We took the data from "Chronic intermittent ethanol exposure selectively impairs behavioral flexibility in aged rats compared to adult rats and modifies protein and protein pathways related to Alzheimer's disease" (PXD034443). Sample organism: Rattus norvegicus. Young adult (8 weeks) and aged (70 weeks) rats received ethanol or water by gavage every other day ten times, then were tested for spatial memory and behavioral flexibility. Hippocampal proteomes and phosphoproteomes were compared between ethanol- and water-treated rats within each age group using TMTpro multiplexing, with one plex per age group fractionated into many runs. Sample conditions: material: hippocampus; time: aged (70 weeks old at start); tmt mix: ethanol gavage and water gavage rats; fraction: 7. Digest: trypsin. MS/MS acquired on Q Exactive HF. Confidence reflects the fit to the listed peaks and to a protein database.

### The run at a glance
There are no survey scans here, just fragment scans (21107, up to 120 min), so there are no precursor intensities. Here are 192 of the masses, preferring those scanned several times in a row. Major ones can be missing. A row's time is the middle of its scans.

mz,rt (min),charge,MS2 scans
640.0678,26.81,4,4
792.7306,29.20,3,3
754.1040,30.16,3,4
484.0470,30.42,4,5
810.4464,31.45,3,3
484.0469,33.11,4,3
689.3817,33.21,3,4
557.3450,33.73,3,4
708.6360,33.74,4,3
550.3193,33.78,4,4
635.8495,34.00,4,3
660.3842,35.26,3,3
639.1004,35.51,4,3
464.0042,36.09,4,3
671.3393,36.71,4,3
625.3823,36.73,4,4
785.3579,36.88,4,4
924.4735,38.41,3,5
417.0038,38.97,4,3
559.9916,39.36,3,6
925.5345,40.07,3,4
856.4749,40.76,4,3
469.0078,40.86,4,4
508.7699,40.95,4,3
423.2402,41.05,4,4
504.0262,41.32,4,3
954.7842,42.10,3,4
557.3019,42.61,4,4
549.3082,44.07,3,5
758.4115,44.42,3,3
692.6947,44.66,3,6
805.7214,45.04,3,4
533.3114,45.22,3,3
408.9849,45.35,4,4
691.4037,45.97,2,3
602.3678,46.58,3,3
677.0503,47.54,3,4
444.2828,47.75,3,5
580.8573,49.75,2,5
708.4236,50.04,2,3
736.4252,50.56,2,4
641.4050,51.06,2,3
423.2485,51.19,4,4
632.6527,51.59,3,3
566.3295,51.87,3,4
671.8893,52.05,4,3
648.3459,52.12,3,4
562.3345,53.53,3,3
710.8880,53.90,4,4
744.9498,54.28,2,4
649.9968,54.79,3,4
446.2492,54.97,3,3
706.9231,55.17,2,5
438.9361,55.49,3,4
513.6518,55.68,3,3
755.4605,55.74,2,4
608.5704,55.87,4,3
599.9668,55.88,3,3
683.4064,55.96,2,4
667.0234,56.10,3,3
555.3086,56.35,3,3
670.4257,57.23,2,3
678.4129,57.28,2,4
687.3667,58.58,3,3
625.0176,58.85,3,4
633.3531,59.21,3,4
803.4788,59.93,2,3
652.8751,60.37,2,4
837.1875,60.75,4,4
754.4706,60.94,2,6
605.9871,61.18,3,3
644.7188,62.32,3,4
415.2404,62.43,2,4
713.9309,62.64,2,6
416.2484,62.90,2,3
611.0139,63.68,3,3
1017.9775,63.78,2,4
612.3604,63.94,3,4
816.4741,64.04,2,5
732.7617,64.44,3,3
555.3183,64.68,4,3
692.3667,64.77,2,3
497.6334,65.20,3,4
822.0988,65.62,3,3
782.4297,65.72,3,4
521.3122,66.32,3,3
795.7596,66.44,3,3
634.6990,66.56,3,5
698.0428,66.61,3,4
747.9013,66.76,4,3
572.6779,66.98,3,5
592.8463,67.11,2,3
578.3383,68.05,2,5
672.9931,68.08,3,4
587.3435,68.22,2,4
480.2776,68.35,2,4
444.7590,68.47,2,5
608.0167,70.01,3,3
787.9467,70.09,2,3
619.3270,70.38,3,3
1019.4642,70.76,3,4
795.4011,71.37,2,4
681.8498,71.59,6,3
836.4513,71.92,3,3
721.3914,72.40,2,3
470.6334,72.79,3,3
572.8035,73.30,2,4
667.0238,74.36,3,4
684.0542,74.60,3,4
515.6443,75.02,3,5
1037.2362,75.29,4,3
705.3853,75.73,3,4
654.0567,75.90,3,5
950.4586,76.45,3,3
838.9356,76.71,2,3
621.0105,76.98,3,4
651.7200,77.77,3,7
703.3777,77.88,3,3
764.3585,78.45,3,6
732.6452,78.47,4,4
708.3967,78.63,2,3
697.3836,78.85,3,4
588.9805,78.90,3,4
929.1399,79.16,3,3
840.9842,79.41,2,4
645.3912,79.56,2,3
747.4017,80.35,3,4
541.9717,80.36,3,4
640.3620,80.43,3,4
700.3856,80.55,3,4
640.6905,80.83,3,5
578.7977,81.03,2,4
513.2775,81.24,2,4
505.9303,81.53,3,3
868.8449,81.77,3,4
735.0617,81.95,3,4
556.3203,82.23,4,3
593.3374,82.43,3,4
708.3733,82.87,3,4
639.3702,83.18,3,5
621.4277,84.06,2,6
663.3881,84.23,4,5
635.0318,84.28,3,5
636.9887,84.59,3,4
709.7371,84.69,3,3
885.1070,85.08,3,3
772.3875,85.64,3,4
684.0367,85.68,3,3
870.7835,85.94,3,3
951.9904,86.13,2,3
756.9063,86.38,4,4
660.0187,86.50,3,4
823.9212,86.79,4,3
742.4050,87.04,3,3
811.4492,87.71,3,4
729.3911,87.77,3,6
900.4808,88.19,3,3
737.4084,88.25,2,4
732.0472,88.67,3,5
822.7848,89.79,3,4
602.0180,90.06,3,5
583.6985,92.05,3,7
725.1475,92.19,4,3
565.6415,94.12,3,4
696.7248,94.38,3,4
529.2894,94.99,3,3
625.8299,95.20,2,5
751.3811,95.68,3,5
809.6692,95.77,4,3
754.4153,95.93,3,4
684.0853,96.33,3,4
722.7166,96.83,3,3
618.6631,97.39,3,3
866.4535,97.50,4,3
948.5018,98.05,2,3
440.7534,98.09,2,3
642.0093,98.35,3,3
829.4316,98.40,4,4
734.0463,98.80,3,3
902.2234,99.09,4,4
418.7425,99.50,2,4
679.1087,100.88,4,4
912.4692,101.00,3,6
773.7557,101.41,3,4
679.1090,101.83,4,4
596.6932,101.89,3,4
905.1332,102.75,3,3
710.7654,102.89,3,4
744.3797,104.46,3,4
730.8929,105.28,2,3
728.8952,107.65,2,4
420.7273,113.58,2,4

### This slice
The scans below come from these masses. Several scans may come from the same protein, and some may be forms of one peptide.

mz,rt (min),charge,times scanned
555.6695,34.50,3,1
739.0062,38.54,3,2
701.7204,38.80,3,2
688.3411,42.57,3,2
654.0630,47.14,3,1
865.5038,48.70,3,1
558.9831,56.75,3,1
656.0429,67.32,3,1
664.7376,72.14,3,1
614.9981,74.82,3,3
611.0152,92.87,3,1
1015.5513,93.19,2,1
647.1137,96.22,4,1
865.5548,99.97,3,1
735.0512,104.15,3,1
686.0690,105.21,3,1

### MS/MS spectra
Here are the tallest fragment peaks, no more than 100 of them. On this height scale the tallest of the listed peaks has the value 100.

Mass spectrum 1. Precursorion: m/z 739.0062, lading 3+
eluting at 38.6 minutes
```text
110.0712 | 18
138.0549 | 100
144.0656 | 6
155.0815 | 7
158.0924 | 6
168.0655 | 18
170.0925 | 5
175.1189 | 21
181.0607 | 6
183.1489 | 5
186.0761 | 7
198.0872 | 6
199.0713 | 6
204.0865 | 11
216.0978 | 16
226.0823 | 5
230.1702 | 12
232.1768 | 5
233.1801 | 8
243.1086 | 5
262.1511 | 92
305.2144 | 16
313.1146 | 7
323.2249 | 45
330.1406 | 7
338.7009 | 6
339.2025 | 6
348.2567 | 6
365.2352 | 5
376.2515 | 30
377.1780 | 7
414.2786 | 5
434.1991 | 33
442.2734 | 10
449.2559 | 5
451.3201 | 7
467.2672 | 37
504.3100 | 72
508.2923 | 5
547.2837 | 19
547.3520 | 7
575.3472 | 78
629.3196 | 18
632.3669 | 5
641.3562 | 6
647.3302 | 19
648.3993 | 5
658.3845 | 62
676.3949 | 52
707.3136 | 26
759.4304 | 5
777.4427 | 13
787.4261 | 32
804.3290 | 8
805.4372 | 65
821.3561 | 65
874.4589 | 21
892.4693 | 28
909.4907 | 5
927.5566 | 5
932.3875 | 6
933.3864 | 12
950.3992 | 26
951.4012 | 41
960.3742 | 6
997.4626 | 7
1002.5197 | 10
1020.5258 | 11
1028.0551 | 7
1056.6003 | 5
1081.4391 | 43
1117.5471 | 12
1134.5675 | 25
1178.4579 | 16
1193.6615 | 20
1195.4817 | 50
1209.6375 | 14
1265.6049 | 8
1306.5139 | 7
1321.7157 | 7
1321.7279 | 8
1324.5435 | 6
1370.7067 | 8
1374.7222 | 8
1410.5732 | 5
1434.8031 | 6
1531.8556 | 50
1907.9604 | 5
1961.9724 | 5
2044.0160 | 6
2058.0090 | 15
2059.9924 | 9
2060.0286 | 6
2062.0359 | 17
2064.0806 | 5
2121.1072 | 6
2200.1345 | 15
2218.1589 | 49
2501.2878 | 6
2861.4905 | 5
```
Interpreted peaks:
y1-NH3 158.09
y1 175.12
int. SQ-H2O 198.09
int. SQ 216.10
int. QN 243.11
y2 262.15
tag ion 305.21
int. SQN 330.14
a1 348.26
b1 376.25
y3 377.18
y4 434.20
b2 504.31
y5 547.28
a3 547.35
b3 575.35
a4 648.40
b4-H2O 658.38
b4 676.39
y6 707.31
a5 777.44
b5-H2O 787.43
y7-NH3 804.33
b5 805.44
y7 821.36
b6-H2O 874.46
b6 892.47
y8-H2O 932.39
y8 950.40
b7-H2O 1002.52
b7 1020.53
y9 1081.44
b8-NH3 1117.55
b8 1134.57
y10-NH3 1178.46
y10 1195.48
b9 1265.60
y11-NH3 1306.51
y12 1410.57
ID: [TMTpro]-AQATESQNMENC[Carbamidomethyl]LGDSR
Estimated probability: 99%
From: LIM domain and actin-binding protein 1 (Lima1, F1LR10)

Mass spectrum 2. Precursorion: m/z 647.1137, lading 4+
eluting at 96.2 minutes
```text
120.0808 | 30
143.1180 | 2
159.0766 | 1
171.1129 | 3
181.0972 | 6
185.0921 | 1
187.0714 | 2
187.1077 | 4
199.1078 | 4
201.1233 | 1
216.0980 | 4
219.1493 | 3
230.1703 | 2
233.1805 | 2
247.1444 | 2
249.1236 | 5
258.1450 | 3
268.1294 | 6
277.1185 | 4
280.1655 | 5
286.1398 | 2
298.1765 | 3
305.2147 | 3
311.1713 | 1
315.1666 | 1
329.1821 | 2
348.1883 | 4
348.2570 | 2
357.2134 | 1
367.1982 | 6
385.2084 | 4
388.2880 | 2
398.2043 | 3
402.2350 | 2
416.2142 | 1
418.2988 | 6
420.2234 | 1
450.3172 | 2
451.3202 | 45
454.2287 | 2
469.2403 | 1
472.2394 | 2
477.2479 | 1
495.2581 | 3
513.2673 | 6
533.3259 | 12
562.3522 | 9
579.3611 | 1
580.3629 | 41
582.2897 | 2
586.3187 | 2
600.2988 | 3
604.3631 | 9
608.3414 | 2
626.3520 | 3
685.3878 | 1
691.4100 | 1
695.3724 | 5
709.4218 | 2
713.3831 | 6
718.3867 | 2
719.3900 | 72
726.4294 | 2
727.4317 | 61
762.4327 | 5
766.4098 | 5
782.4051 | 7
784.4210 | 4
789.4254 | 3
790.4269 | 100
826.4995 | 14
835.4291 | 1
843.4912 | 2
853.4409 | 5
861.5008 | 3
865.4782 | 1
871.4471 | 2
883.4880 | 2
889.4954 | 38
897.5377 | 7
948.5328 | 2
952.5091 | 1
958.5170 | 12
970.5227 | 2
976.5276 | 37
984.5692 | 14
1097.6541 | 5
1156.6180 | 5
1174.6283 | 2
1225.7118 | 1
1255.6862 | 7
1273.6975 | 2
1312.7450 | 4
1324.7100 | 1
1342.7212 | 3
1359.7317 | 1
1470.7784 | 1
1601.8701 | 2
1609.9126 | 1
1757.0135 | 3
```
Interpreted peaks:
F immonium 120.08
int. AV-CO 143.12
int. SA 159.08
int. AV 171.11
int. PT-H2O 181.10
int. SP 185.09
int. DA 187.07
int. VS 187.11
int. PT 199.11
int. TV 201.12
int. SQ 216.10
int. VF-CO 219.15
int. VF 247.14
int. FE-CO 249.12
int. AVS 258.15
int. FE 277.12
int. PTV-H2O 280.17
int. DAV 286.14
int. PTV 298.18
tag ion 305.21
int. SQL-H2O 311.17
int. VSQ 315.17
int. SQL 329.18
int. VSPT 385.21
int. TVSQ 416.21
b1 418.30
y1 451.32
int. PTVSQ 513.27
b2 533.33
y2-H2O 562.35
y2 580.36
b3 604.36
int. PTVSQL 626.35
y3-H2O 709.42
b4 719.39
y3 727.43
a5 762.43
b5 790.43
y4 826.50
a6 861.50
b6 889.50
y5 897.54
a7 948.53
b7-H2O 958.52
b7 976.53
y6 984.57
y7 1097.65
b9-H2O 1156.62
b9 1174.63
y8 1225.71
b10-H2O 1255.69
b10 1273.70
y9 1312.75
b11-H2O 1342.72
b12-H2O 1470.78
b13 1601.87
y12 1609.91
ID: [TMTpro]-LDADAVSPTVSQLSAVFEK[TMTpro]
Estimated probability: 99%
From: Neurabin-2 (Ppp1r9b, O35274)

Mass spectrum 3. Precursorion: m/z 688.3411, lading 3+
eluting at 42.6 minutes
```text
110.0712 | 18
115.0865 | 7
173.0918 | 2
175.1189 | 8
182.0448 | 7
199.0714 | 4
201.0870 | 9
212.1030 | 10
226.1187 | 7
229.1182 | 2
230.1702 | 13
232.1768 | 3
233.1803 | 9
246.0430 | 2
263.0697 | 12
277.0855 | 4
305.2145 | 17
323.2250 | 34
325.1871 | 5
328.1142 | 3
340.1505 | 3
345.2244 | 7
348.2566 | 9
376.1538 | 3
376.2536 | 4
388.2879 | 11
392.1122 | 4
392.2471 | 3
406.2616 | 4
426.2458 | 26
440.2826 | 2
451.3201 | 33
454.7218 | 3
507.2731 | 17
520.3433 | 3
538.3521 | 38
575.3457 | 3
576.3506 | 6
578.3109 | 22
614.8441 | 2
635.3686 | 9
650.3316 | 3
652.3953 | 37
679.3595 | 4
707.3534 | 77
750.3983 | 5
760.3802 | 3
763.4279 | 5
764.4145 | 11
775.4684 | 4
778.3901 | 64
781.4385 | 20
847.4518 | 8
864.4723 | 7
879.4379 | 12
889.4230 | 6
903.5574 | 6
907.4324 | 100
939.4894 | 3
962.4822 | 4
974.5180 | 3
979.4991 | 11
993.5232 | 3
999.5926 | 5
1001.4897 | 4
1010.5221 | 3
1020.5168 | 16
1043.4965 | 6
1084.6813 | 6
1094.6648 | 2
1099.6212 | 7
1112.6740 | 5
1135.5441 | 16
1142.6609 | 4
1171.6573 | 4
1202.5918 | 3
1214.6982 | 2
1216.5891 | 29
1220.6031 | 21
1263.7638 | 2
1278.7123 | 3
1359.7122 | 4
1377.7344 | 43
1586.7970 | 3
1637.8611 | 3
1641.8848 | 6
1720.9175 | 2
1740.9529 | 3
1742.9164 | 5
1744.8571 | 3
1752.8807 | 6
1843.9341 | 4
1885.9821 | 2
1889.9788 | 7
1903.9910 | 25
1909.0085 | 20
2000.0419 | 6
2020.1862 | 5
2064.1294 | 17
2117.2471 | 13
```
Interpreted peaks:
int. AE-CO 173.09
int. AE 201.09
int. ID 229.12
int. DM[Oxidation] 263.07
int. M[Oxidation]E 277.09
tag ion 305.21
int. IDM[Oxidation] 376.15
int. DM[Oxidation]E 392.11
b1 392.25
y1 451.32
b2 507.27
y2-H2O 520.34
y2 538.35
b3 578.31
y3-NH3 635.37
y3 652.40
a4 679.36
b4 707.35
a5 750.40
b5-H2O 760.38
y4-H2O 763.43
y4-NH3 764.41
b5 778.39
y4 781.44
y5-CH4SO 864.47
a6 879.44
b6-H2O 889.42
b6 907.43
y6-CH4SO 979.50
b7 1020.52
y6 1043.50
b8 1135.54
ID: [TMTpro]-SDAEAEIDM[Oxidation]ENSK[TMTpro]
Estimated probability: 99%
From: Talin 2 (Tln2, D3ZA84)

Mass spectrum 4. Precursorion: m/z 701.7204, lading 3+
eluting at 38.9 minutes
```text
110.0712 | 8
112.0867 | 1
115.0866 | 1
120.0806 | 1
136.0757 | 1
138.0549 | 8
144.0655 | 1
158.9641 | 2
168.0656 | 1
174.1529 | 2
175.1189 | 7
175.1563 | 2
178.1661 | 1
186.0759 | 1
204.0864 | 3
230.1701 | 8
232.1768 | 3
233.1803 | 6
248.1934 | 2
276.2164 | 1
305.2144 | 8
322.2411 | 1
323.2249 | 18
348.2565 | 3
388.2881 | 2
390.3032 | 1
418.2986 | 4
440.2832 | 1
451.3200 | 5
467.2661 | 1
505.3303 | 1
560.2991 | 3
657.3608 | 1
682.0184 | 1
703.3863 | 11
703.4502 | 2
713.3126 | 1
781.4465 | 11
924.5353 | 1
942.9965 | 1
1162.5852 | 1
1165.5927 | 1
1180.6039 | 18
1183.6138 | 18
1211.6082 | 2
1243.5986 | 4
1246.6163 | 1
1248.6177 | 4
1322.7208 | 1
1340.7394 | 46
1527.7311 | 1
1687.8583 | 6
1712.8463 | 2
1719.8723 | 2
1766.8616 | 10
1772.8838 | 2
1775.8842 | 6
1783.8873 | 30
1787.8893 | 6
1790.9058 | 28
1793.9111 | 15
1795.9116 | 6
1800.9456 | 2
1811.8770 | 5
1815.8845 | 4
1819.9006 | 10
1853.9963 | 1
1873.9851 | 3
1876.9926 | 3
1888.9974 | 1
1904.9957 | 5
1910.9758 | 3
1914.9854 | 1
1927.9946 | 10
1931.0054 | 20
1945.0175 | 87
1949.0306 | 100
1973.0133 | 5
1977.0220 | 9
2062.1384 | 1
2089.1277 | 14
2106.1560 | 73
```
Interpreted peaks: none made
ID: no confident match

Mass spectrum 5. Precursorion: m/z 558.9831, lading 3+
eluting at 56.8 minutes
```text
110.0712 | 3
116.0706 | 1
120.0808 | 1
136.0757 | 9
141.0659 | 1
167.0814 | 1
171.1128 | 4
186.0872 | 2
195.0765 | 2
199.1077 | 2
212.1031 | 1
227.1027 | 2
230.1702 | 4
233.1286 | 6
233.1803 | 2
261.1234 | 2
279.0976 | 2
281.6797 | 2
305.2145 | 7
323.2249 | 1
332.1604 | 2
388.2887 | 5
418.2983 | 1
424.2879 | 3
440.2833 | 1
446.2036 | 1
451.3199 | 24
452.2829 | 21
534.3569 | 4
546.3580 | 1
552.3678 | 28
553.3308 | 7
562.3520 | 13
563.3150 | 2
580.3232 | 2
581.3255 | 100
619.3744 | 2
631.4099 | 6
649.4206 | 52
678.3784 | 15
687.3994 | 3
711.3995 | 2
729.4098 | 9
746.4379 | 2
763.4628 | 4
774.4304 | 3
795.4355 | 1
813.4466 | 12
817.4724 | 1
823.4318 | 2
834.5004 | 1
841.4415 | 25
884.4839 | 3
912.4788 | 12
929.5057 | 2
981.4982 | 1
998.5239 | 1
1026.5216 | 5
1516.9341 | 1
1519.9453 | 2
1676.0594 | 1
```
Interpreted peaks:
F immonium 120.08
Y immonium 136.08
int. PT-CO 171.11
int. AN 186.09
int. PT 199.11
int. NP 212.10
int. EP 227.10
int. PY-CO 233.13
int. PY 261.12
tag ion 305.21
int. PYA 332.16
a1 424.29
int. PYAN 446.20
y1 451.32
b1 452.28
y2-H2O 534.36
y2 552.37
a2 553.33
b2-H2O 563.32
b2 581.33
y3-H2O 631.41
y3 649.42
b3 678.38
y4-NH3 746.44
y4 763.46
a4 813.45
y5-NH3 817.47
b4-H2O 823.43
y5 834.50
b4 841.44
a5 884.48
b5 912.48
a6 998.52
b6 1026.52
ID: [TMTpro]-FEPYANPTK[TMTpro]
Estimated probability: 99%
From: Heterogeneous nuclear ribonucleoprotein M (Hnrnpm, Q62826)

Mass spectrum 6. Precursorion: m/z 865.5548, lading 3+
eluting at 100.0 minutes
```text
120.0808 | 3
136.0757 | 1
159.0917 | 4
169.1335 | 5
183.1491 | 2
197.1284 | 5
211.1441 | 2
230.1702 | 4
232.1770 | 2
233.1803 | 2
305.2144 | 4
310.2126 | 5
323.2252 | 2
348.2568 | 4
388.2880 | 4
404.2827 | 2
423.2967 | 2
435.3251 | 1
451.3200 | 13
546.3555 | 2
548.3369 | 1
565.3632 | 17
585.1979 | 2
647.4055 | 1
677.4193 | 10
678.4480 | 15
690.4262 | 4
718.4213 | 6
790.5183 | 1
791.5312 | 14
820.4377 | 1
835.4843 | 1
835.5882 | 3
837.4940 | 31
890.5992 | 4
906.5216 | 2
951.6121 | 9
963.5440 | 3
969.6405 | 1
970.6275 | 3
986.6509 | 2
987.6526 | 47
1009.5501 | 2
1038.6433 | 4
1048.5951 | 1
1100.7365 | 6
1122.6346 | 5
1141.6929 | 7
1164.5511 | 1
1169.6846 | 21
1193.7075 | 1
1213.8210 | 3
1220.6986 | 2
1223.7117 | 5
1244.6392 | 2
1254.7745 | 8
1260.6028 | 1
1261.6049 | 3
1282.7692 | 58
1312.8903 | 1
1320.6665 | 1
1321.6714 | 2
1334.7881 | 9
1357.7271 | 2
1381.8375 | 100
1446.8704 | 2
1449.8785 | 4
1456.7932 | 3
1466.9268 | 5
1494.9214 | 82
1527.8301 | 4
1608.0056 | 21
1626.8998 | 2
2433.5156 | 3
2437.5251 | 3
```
Interpreted peaks:
int. PV-CO 169.13
int. LP-CO 183.15
int. PV 197.13
int. LP 211.14
tag ion 305.21
int. LPV 310.21
b1 404.28
int. VLLP 423.30
y1 451.32
y2-NH3 548.34
y2 565.36
y3 678.45
y4 791.53
y5 890.60
b3 951.61
y6-NH3 970.63
y6 987.65
b4 1038.64
y7 1100.74
a5 1141.69
b5 1169.68
y8 1213.82
a6 1254.77
b6 1282.77
y9 1312.89
b7 1381.84
a8 1466.93
b8 1494.92
b9 1608.01
ID: [TMTpro]-VK[TMTpro]DSMLVLLPVLLNK[TMTpro]
Estimated probability: 99%
From: Syntaxin binding protein 3 (Stxbp3, Q99PV2)

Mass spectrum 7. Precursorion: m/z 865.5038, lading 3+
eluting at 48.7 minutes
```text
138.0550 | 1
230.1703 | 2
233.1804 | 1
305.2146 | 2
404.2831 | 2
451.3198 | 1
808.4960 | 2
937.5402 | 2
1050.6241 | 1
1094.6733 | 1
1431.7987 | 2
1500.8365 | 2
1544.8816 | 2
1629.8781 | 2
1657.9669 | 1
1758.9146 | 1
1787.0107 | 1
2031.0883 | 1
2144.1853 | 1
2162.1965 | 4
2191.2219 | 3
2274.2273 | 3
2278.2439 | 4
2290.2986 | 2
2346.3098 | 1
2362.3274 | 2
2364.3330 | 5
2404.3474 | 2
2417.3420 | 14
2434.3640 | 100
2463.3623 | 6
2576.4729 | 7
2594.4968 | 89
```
Interpreted peaks:
tag ion 305.21
b1 404.28
y1 451.32
y4 808.50
y5 937.54
y6 1050.62
b4 1094.67
b7 1431.80
y10 1500.84
b8 1544.88
y11 1629.88
b9 1657.97
y12 1758.91
b10 1787.01
b13 2144.19
y13 2191.22
precursor 2594.50
ID: [TMTpro]-VK[TMTpro]EESSYLLESNRK[TMTpro]
Estimated probability: 90%
From: Protein RUFY3 (Rufy3, Q5FVJ0)

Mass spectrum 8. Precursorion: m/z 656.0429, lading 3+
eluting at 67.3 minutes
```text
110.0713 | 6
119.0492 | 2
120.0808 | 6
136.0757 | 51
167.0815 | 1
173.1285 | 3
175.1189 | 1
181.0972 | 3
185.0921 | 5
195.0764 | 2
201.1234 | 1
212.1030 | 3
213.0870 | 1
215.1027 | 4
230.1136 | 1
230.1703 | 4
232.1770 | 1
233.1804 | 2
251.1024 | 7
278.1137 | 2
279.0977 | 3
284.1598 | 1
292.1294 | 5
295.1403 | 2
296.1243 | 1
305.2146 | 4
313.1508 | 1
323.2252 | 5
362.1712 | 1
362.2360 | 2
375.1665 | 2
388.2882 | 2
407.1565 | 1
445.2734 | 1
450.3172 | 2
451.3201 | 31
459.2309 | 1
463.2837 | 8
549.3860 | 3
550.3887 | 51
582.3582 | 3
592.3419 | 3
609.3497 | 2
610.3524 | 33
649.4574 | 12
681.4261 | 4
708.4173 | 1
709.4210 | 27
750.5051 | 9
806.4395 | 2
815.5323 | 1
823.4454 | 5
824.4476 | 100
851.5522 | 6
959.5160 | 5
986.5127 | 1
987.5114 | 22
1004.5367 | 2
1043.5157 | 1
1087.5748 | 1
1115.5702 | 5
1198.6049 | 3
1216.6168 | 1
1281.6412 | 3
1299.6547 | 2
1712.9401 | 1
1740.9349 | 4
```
Interpreted peaks:
F immonium 120.08
Y immonium 136.08
int. TV-CO 173.13
int. TV 201.12
int. QT-H2O 212.10
int. VD 215.10
int. QT 230.11
int. DY-CO 251.10
int. DY 279.10
int. YQ 292.13
tag ion 305.21
int. FVD 362.17
b1 362.24
int. DYQ 407.16
b2-H2O 445.27
y1 451.32
b2 463.28
y2 550.39
a3 582.36
b3-H2O 592.34
b3 610.35
y3 649.46
a4 681.43
b4 709.42
y4 750.51
b5-H2O 806.44
b5 824.45
y5 851.55
a6 959.52
b6 987.51
a7 1087.57
b7 1115.57
b8-H2O 1198.60
b8 1216.62
b9-H2O 1299.65
ID: [TMTpro]-GTFVDYQTTVVK[TMTpro]
Estimated probability: 99%
From: Talin 2 (Tln2, D3ZA84)

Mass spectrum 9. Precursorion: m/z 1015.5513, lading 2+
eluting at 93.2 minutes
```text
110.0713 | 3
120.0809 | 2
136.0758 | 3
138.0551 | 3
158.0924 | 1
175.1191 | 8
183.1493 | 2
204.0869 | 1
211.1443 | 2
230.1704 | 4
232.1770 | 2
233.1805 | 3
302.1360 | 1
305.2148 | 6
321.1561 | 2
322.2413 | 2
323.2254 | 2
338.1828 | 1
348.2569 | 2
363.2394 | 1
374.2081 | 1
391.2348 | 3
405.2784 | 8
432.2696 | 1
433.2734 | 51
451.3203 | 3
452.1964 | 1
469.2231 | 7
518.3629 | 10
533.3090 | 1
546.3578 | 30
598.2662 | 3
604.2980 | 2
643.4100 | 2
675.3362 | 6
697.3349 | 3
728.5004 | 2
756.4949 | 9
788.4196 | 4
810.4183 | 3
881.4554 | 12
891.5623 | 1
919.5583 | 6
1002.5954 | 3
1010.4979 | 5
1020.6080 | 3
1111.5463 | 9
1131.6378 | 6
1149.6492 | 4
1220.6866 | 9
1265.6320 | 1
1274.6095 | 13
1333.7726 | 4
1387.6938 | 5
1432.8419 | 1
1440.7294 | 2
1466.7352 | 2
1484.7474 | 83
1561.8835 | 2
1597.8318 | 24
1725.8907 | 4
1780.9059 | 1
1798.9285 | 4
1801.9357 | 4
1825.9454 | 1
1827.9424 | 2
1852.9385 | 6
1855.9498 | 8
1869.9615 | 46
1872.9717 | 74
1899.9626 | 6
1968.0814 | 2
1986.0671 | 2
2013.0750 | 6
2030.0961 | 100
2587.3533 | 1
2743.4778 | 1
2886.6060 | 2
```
Interpreted peaks:
Y immonium 136.08
y1-NH3 158.09
y1 175.12
int. LP-CO 183.15
int. LP 211.14
int. TEA 302.14
tag ion 305.21
y2-NH3 321.16
y2 338.18
int. PIY 374.21
a1 405.28
b1 433.27
y3-NH3 452.20
y3 469.22
a2 518.36
b2 546.36
y4 598.27
int. PIYTE 604.30
b3 643.41
int. PIYTEA 675.34
y5 697.33
a4 728.50
b4 756.49
y6 810.42
y7 881.46
a5 891.56
b5 919.56
b6-H2O 1002.60
y8 1010.50
b6 1020.61
y9 1111.55
b7-H2O 1131.64
b7 1149.65
b8 1220.69
y10 1274.61
b9 1333.77
y11 1387.69
b10 1432.84
y12-H2O 1466.74
y12 1484.75
b11 1561.88
y13 1597.83
precursor 2030.10
ID: [TMTpro]-QLPIYTEAIVEMYR
Estimated probability: 99%
From: Myosin heavy chain 14 (Myh14, A0A8I6A9A3)

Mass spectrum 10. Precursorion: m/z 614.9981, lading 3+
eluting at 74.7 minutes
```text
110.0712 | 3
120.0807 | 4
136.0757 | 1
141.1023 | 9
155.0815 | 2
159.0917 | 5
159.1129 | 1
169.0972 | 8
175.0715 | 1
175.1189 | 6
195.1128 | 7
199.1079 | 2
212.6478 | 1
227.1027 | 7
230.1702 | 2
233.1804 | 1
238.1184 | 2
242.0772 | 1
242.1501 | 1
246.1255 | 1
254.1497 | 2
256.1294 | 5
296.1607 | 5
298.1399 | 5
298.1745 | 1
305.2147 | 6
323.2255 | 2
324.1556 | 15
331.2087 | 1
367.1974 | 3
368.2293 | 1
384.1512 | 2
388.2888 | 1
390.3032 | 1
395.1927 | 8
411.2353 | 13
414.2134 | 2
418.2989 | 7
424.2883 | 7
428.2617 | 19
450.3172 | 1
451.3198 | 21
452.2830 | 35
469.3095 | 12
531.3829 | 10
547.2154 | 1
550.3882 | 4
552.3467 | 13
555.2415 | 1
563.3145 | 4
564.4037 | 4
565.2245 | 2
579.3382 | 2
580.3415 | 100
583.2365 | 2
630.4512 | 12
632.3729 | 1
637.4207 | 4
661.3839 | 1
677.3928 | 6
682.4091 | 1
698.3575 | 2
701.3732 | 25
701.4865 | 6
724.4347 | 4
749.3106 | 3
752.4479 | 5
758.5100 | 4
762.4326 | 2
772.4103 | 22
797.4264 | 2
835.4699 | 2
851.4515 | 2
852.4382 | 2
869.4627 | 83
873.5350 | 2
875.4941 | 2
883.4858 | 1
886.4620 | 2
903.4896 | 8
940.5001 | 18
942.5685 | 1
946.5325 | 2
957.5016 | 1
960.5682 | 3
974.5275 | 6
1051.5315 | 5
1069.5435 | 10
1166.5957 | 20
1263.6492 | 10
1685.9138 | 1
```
Interpreted peaks:
F immonium 120.08
int. AP-CO 141.10
int. PG 155.08
W immonium 159.09
int. AP 169.10
y1 175.12
int. PP 195.11
int. PE-CO 199.11
int. PE 227.10
int. PAS-H2O 238.12
int. PGV 254.15
int. PAS 256.13
int. PEA 298.14
tag ion 305.21
int. PPE 324.16
y3 331.21
int. PPEA 395.19
y4-NH3 411.24
a1 424.29
y4 428.26
b1 452.28
a2 552.35
b2-NH3 563.31
b2 580.34
b3 677.39
y6 701.37
y7 772.41
y8-H2O 851.45
y8-NH3 852.44
y8 869.46
a5 875.49
b5-NH3 886.46
b5 903.49
y9 940.50
a6 946.53
b6-NH3 957.50
b6 974.53
y10-H2O 1051.53
y10 1069.54
y11 1166.60
y12 1263.65
ID: [TMTpro]-FQPPEAPASWPGVR
Estimated probability: 99%
From: Neuroligin-2 (Nlgn2, Q62888)
Likely interfering peptide: [TMTpro]-ILVAGDSMDSVK[TMTpro], 3+, precursor 615.02. Ions: y1 451.32, b2 531.38, y2 550.39, b3 630.45, y3 637.42, b4 701.49, y4 752.45, b5 758.51, b6 873.54, y5 883.49, b7 960.57

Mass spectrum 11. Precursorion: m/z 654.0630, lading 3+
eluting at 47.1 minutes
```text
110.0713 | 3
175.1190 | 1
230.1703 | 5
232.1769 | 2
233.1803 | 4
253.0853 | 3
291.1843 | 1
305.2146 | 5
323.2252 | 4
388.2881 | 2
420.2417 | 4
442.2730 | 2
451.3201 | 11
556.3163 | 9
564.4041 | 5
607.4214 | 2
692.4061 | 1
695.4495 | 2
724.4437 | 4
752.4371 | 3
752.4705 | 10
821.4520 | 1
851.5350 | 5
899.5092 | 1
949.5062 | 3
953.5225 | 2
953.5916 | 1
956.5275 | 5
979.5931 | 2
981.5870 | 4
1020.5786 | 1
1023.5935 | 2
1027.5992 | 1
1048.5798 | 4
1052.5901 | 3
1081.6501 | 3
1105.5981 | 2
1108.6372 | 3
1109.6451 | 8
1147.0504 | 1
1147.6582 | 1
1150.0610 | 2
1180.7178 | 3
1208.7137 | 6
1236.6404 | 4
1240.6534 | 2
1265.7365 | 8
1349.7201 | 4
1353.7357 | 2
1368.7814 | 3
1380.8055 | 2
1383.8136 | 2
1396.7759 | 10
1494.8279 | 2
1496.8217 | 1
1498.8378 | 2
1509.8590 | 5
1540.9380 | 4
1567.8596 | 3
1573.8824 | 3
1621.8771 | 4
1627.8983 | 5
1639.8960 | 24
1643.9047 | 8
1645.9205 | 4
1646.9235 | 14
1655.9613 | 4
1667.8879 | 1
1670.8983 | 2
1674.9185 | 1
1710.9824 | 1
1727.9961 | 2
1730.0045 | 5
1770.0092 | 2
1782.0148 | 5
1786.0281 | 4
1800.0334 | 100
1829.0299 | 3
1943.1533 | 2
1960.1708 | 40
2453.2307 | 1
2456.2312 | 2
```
Interpreted peaks:
tag ion 305.21
b1 420.24
y1 451.32
y2 564.40
y3 695.45
y4 752.47
y5 851.54
a3 953.59
y6 979.59
b3 981.59
a4 1081.65
y7 1108.64
b4 1109.65
a5 1180.72
b5 1208.71
b6 1265.74
a7 1368.78
b7 1396.78
b8 1509.86
y8 1540.94
precursor 1960.17
ID: [TMTpro]-DK[TMTpro]EQVGMIK[TMTpro]
Estimated probability: 99%
From: non-specific serine/threonine protein kinase (Ttbk1, A0A8I5ZQS3)

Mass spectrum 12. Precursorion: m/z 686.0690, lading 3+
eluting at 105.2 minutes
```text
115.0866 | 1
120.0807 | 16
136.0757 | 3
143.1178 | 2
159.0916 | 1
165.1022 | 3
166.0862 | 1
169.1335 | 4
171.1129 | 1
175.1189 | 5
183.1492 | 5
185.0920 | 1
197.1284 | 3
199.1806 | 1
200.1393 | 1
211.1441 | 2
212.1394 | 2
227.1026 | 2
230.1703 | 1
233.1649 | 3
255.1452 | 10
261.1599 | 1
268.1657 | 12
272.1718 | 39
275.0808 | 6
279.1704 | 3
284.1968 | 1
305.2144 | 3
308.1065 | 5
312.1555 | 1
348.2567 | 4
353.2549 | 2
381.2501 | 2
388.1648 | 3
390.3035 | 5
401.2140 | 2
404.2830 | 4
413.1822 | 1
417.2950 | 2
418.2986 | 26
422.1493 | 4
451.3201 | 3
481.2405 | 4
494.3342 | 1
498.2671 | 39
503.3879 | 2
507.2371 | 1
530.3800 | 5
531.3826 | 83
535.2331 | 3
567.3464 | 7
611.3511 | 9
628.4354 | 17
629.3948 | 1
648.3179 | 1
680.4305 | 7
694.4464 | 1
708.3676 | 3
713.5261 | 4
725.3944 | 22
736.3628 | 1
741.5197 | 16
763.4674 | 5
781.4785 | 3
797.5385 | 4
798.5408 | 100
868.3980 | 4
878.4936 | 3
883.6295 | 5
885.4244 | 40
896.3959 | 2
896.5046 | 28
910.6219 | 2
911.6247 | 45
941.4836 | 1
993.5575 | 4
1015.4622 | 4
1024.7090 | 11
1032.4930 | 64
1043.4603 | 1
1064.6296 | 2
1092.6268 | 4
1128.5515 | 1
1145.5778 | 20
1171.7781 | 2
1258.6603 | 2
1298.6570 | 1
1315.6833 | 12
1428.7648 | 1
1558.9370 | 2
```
Interpreted peaks: none made
ID: no reliable match

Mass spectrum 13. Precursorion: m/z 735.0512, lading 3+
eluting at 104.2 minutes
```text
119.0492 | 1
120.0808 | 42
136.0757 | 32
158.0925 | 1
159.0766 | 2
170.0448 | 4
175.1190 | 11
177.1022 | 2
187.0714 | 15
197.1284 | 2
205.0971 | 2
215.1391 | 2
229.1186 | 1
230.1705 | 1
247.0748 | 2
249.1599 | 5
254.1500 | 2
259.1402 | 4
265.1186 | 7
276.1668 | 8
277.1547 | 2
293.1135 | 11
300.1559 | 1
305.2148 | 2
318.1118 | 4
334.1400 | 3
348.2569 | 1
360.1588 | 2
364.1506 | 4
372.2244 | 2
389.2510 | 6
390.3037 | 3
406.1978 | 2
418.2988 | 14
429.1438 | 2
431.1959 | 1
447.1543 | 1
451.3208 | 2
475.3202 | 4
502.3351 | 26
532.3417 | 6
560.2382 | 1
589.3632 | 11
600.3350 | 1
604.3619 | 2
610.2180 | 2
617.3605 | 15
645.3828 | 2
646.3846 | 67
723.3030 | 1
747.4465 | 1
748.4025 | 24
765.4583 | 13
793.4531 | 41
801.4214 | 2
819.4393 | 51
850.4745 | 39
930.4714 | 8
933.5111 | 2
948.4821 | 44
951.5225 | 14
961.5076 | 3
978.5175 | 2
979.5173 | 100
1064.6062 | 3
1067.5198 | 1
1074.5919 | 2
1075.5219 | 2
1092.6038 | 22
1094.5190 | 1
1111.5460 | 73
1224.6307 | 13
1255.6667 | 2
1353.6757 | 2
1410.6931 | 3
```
Interpreted peaks:
F immonium 120.08
Y immonium 136.08
y1-NH3 158.09
int. GE-CO 159.08
y1 175.12
int. GF-CO 177.10
int. GE 187.07
int. LT-H2O 197.13
int. GF 205.10
int. LT 215.14
int. DL 229.12
int. MD 247.07
int. IY-CO 249.16
y2-NH3 259.14
int. YE-CO 265.12
y2 276.17
int. IY 277.15
int. YE 293.11
int. GEI 300.16
tag ion 305.21
int. AMD 318.11
int. FGE 334.14
int. MDL 360.16
int. YEA 364.15
y3-NH3 372.22
y3 389.25
a1 390.30
int. EIY 406.20
b1 418.30
int. AMDL 431.20
int. EAMD 447.15
b2 475.32
y4 502.34
b3 532.34
b4 589.36
y5-NH3 600.34
y5 617.36
b5 646.38
y6 748.40
a6 765.46
b6 793.45
y7-H2O 801.42
y7 819.44
b7 850.47
y8-H2O 930.47
y8 948.48
a8 951.52
b8-H2O 961.51
b8 979.52
a9 1064.61
b9-H2O 1074.59
b9 1092.60
y9-NH3 1094.52
y9 1111.55
y10 1224.63
b10 1255.67
y11 1353.68
y12 1410.69
ID: [TMTpro]-IGGGGFGEIYEAMDLLTR
Estimated probability: 99%
From: non-specific serine/threonine protein kinase (Ttbk1, A0A8I5ZQS3)

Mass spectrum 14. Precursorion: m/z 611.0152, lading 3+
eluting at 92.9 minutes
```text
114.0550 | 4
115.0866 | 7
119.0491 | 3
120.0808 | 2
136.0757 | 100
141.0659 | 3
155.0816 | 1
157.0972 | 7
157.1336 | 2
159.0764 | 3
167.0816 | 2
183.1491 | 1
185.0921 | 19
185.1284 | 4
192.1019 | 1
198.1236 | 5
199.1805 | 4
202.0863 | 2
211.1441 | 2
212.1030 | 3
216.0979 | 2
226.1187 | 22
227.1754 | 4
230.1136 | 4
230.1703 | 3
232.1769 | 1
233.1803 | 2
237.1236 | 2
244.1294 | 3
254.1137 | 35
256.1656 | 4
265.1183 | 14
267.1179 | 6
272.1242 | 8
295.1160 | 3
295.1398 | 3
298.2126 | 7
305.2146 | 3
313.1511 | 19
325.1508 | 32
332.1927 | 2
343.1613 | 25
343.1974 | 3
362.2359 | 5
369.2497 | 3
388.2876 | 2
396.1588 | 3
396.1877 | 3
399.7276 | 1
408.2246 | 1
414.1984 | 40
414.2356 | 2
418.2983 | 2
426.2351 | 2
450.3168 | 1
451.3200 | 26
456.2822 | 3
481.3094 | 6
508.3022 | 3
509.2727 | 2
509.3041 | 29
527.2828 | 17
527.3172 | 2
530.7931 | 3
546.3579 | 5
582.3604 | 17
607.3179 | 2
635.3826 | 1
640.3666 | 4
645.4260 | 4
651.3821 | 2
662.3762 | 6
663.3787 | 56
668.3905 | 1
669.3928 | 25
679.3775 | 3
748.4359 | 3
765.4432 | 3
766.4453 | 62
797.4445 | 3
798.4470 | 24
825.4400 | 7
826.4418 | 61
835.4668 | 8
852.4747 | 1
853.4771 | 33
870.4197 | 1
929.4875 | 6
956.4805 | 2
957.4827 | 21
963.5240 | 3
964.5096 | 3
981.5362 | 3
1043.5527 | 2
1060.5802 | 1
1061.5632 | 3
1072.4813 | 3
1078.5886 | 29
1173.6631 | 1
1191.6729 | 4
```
Interpreted peaks:
b1 114.06
int. AS-H2O 141.07
a2 157.10
int. AL-CO 157.13
int. AS 159.08
b2-H2O 167.08
int. LP-CO 183.15
b2 185.09
int. AL 185.13
int. PQ-CO 198.12
int. LI-CO 199.18
int. LP 211.14
int. ASA-H2O 212.10
int. QS 216.10
int. PQ 226.12
int. LI 227.18
int. ASA 230.11
a3 244.13
b3-H2O 254.11
int. AAL 256.17
b3 272.12
int. PQS-H2O 295.14
int. ALI 298.21
tag ion 305.21
int. PQS 313.15
b4-H2O 325.15
b4 343.16
int. SAAL 343.20
int. AALI 369.25
b5-H2O 396.19
b5 414.20
int. LPQS 426.24
y1 451.32
b6-H2O 509.27
b6 527.28
y7-H2O 2+ 530.79
y2 582.36
b7 640.37
y3-H2O 651.38
y3 669.39
y4-H2O 748.44
y4 766.45
y5-H2O 835.47
y5 853.48
y6-H2O 963.52
y6-NH3 964.51
y6 981.54
y7-H2O 1060.58
y7-NH3 1061.56
y7 1078.59
y8-H2O 1173.66
y8 1191.67
ID: [Acetyl]-AASAALILPQSPSMK[TMTpro]
Estimated probability: 99%
From: COMM domain containing 10 (Commd10, Q68FS9)

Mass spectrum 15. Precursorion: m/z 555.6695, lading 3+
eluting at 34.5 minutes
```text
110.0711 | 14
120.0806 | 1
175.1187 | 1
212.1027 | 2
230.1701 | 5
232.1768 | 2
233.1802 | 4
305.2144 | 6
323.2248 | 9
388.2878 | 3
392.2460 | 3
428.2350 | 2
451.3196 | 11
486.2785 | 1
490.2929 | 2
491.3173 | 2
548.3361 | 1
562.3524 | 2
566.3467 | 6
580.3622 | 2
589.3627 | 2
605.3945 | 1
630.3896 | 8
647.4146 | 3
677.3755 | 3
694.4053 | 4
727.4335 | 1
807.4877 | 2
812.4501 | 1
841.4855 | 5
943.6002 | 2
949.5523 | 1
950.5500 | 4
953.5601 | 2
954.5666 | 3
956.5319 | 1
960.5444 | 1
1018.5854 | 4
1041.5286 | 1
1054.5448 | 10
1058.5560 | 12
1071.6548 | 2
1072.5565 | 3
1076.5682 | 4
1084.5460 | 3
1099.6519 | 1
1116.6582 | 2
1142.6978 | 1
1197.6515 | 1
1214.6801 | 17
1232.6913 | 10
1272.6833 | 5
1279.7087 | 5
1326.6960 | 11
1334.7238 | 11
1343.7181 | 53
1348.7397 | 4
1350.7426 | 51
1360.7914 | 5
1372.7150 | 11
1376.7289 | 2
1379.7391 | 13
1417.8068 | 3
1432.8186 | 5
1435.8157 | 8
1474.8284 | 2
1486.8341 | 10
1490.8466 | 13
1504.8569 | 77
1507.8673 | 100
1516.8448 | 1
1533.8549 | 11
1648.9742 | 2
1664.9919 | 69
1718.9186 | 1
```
Interpreted peaks:
tag ion 305.21
b1 392.25
y1 451.32
b2 491.32
y2-H2O 548.34
y2 566.35
b3-NH3 630.39
b3 647.41
y3-NH3 677.38
y3 694.41
y4 807.49
b5-NH3 841.49
b6-NH3 954.57
y6 1018.59
a7 1071.65
b7 1099.65
b8-NH3 1197.65
b8 1214.68
precursor 1664.99
ID: [TMTpro]-SVRPNLQDK[TMTpro]
Estimated probability: 90%
From: Sorbin and SH3 domain-containing protein 2 (Sorbs2, O35413)

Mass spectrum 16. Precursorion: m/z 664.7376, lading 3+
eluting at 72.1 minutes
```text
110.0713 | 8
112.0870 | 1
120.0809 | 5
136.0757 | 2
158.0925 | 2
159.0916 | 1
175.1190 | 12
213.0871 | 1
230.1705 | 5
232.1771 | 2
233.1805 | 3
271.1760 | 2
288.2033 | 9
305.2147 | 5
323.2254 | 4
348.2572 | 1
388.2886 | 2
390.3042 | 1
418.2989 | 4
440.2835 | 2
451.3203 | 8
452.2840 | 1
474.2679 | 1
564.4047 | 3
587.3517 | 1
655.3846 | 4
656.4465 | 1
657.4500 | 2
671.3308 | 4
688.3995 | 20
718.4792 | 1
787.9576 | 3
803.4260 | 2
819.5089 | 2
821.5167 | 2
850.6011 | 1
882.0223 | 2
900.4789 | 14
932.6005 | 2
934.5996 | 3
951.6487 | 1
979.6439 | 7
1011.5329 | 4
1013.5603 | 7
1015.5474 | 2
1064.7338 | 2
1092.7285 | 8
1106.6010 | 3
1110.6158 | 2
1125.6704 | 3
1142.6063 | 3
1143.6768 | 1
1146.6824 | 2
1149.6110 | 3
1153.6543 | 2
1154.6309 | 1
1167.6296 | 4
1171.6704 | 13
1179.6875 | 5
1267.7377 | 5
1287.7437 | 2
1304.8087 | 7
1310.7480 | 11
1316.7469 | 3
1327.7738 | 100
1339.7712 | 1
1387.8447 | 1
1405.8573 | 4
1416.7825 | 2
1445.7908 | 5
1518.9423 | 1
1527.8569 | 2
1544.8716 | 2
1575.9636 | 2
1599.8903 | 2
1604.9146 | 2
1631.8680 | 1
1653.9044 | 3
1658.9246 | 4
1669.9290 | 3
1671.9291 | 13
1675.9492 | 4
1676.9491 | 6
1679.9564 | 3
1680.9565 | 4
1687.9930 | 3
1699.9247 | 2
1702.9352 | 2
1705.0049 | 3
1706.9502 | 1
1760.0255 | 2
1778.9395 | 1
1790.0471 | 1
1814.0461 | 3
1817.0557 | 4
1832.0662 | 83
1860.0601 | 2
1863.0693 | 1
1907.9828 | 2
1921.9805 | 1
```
Interpreted peaks:
R-NH3 immonium 112.09
y1-NH3 158.09
y1 175.12
y2-NH3 271.18
y2 288.20
tag ion 305.21
a1 390.30
b1 418.30
y4 474.27
y5 587.35
y6 688.40
y11 2+ 787.96
y7 803.43
b2 850.60
y8 900.48
a3 951.65
b3 979.64
y9 1013.56
a4 1064.73
b4 1092.73
y10 1142.61
b6 1304.81
b7-H2O 1387.84
b7 1405.86
b8 1518.94
b9 1575.96
b10 1705.00
ID: [TMTpro]-LK[TMTpro]ELPDTLGELR
Estimated probability: 99%
From: E3 ubiquitin-protein ligase LRSAM1 (Lrsam1, A0A8I6AEY5)

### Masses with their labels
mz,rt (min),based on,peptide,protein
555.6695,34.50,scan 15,[TMTpro]-SVRPNLQDK[TMTpro],Sorbs2
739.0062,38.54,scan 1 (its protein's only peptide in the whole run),[TMTpro]-AQATESQNMENC[Carbamidomethyl]LGDSR,Lima1 (rests on one peptide)
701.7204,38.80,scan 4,unlabelled,-
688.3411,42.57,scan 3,[TMTpro]-SDAEAEIDM[Oxidation]ENSK[TMTpro],Tln2
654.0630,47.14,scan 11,[TMTpro]-DK[TMTpro]EQVGMIK[TMTpro],Ttbk1
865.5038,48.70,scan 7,[TMTpro]-VK[TMTpro]EESSYLLESNRK[TMTpro],Rufy3
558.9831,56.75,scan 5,[TMTpro]-FEPYANPTK[TMTpro],Hnrnpm
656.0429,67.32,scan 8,[TMTpro]-GTFVDYQTTVVK[TMTpro],Tln2
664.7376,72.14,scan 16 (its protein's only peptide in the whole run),[TMTpro]-LK[TMTpro]ELPDTLGELR,Lrsam1 (rests on one peptide)
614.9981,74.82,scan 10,[TMTpro]-FQPPEAPASWPGVR,Nlgn2
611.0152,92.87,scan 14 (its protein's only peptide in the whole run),[Acetyl]-AASAALILPQSPSMK[TMTpro],Commd10 (rests on one peptide)
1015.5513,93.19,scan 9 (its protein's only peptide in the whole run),[TMTpro]-QLPIYTEAIVEMYR,Myh14 (rests on one peptide)
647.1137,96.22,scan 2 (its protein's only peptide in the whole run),[TMTpro]-LDADAVSPTVSQLSAVFEK[TMTpro],Ppp1r9b (rests on one peptide)
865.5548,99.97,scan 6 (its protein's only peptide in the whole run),[TMTpro]-VK[TMTpro]DSMLVLLPVLLNK[TMTpro],Stxbp3 (rests on one peptide)
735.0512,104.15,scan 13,[TMTpro]-IGGGGFGEIYEAMDLLTR,Ttbk1
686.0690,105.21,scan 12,unlabelled,-

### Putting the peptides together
- Scans 3 and 8: 2 peptides of Talin 2 (Tln2, D3ZA84). These scans cover residues 847-859 and 1851-1862 of its 2559 residues.
- Scans 11 and 13: 2 peptides of non-specific serine/threonine protein kinase (Ttbk1, A0A8I5ZQS3). These scans cover residues 40-57 and 244-252 of its 1400 residues.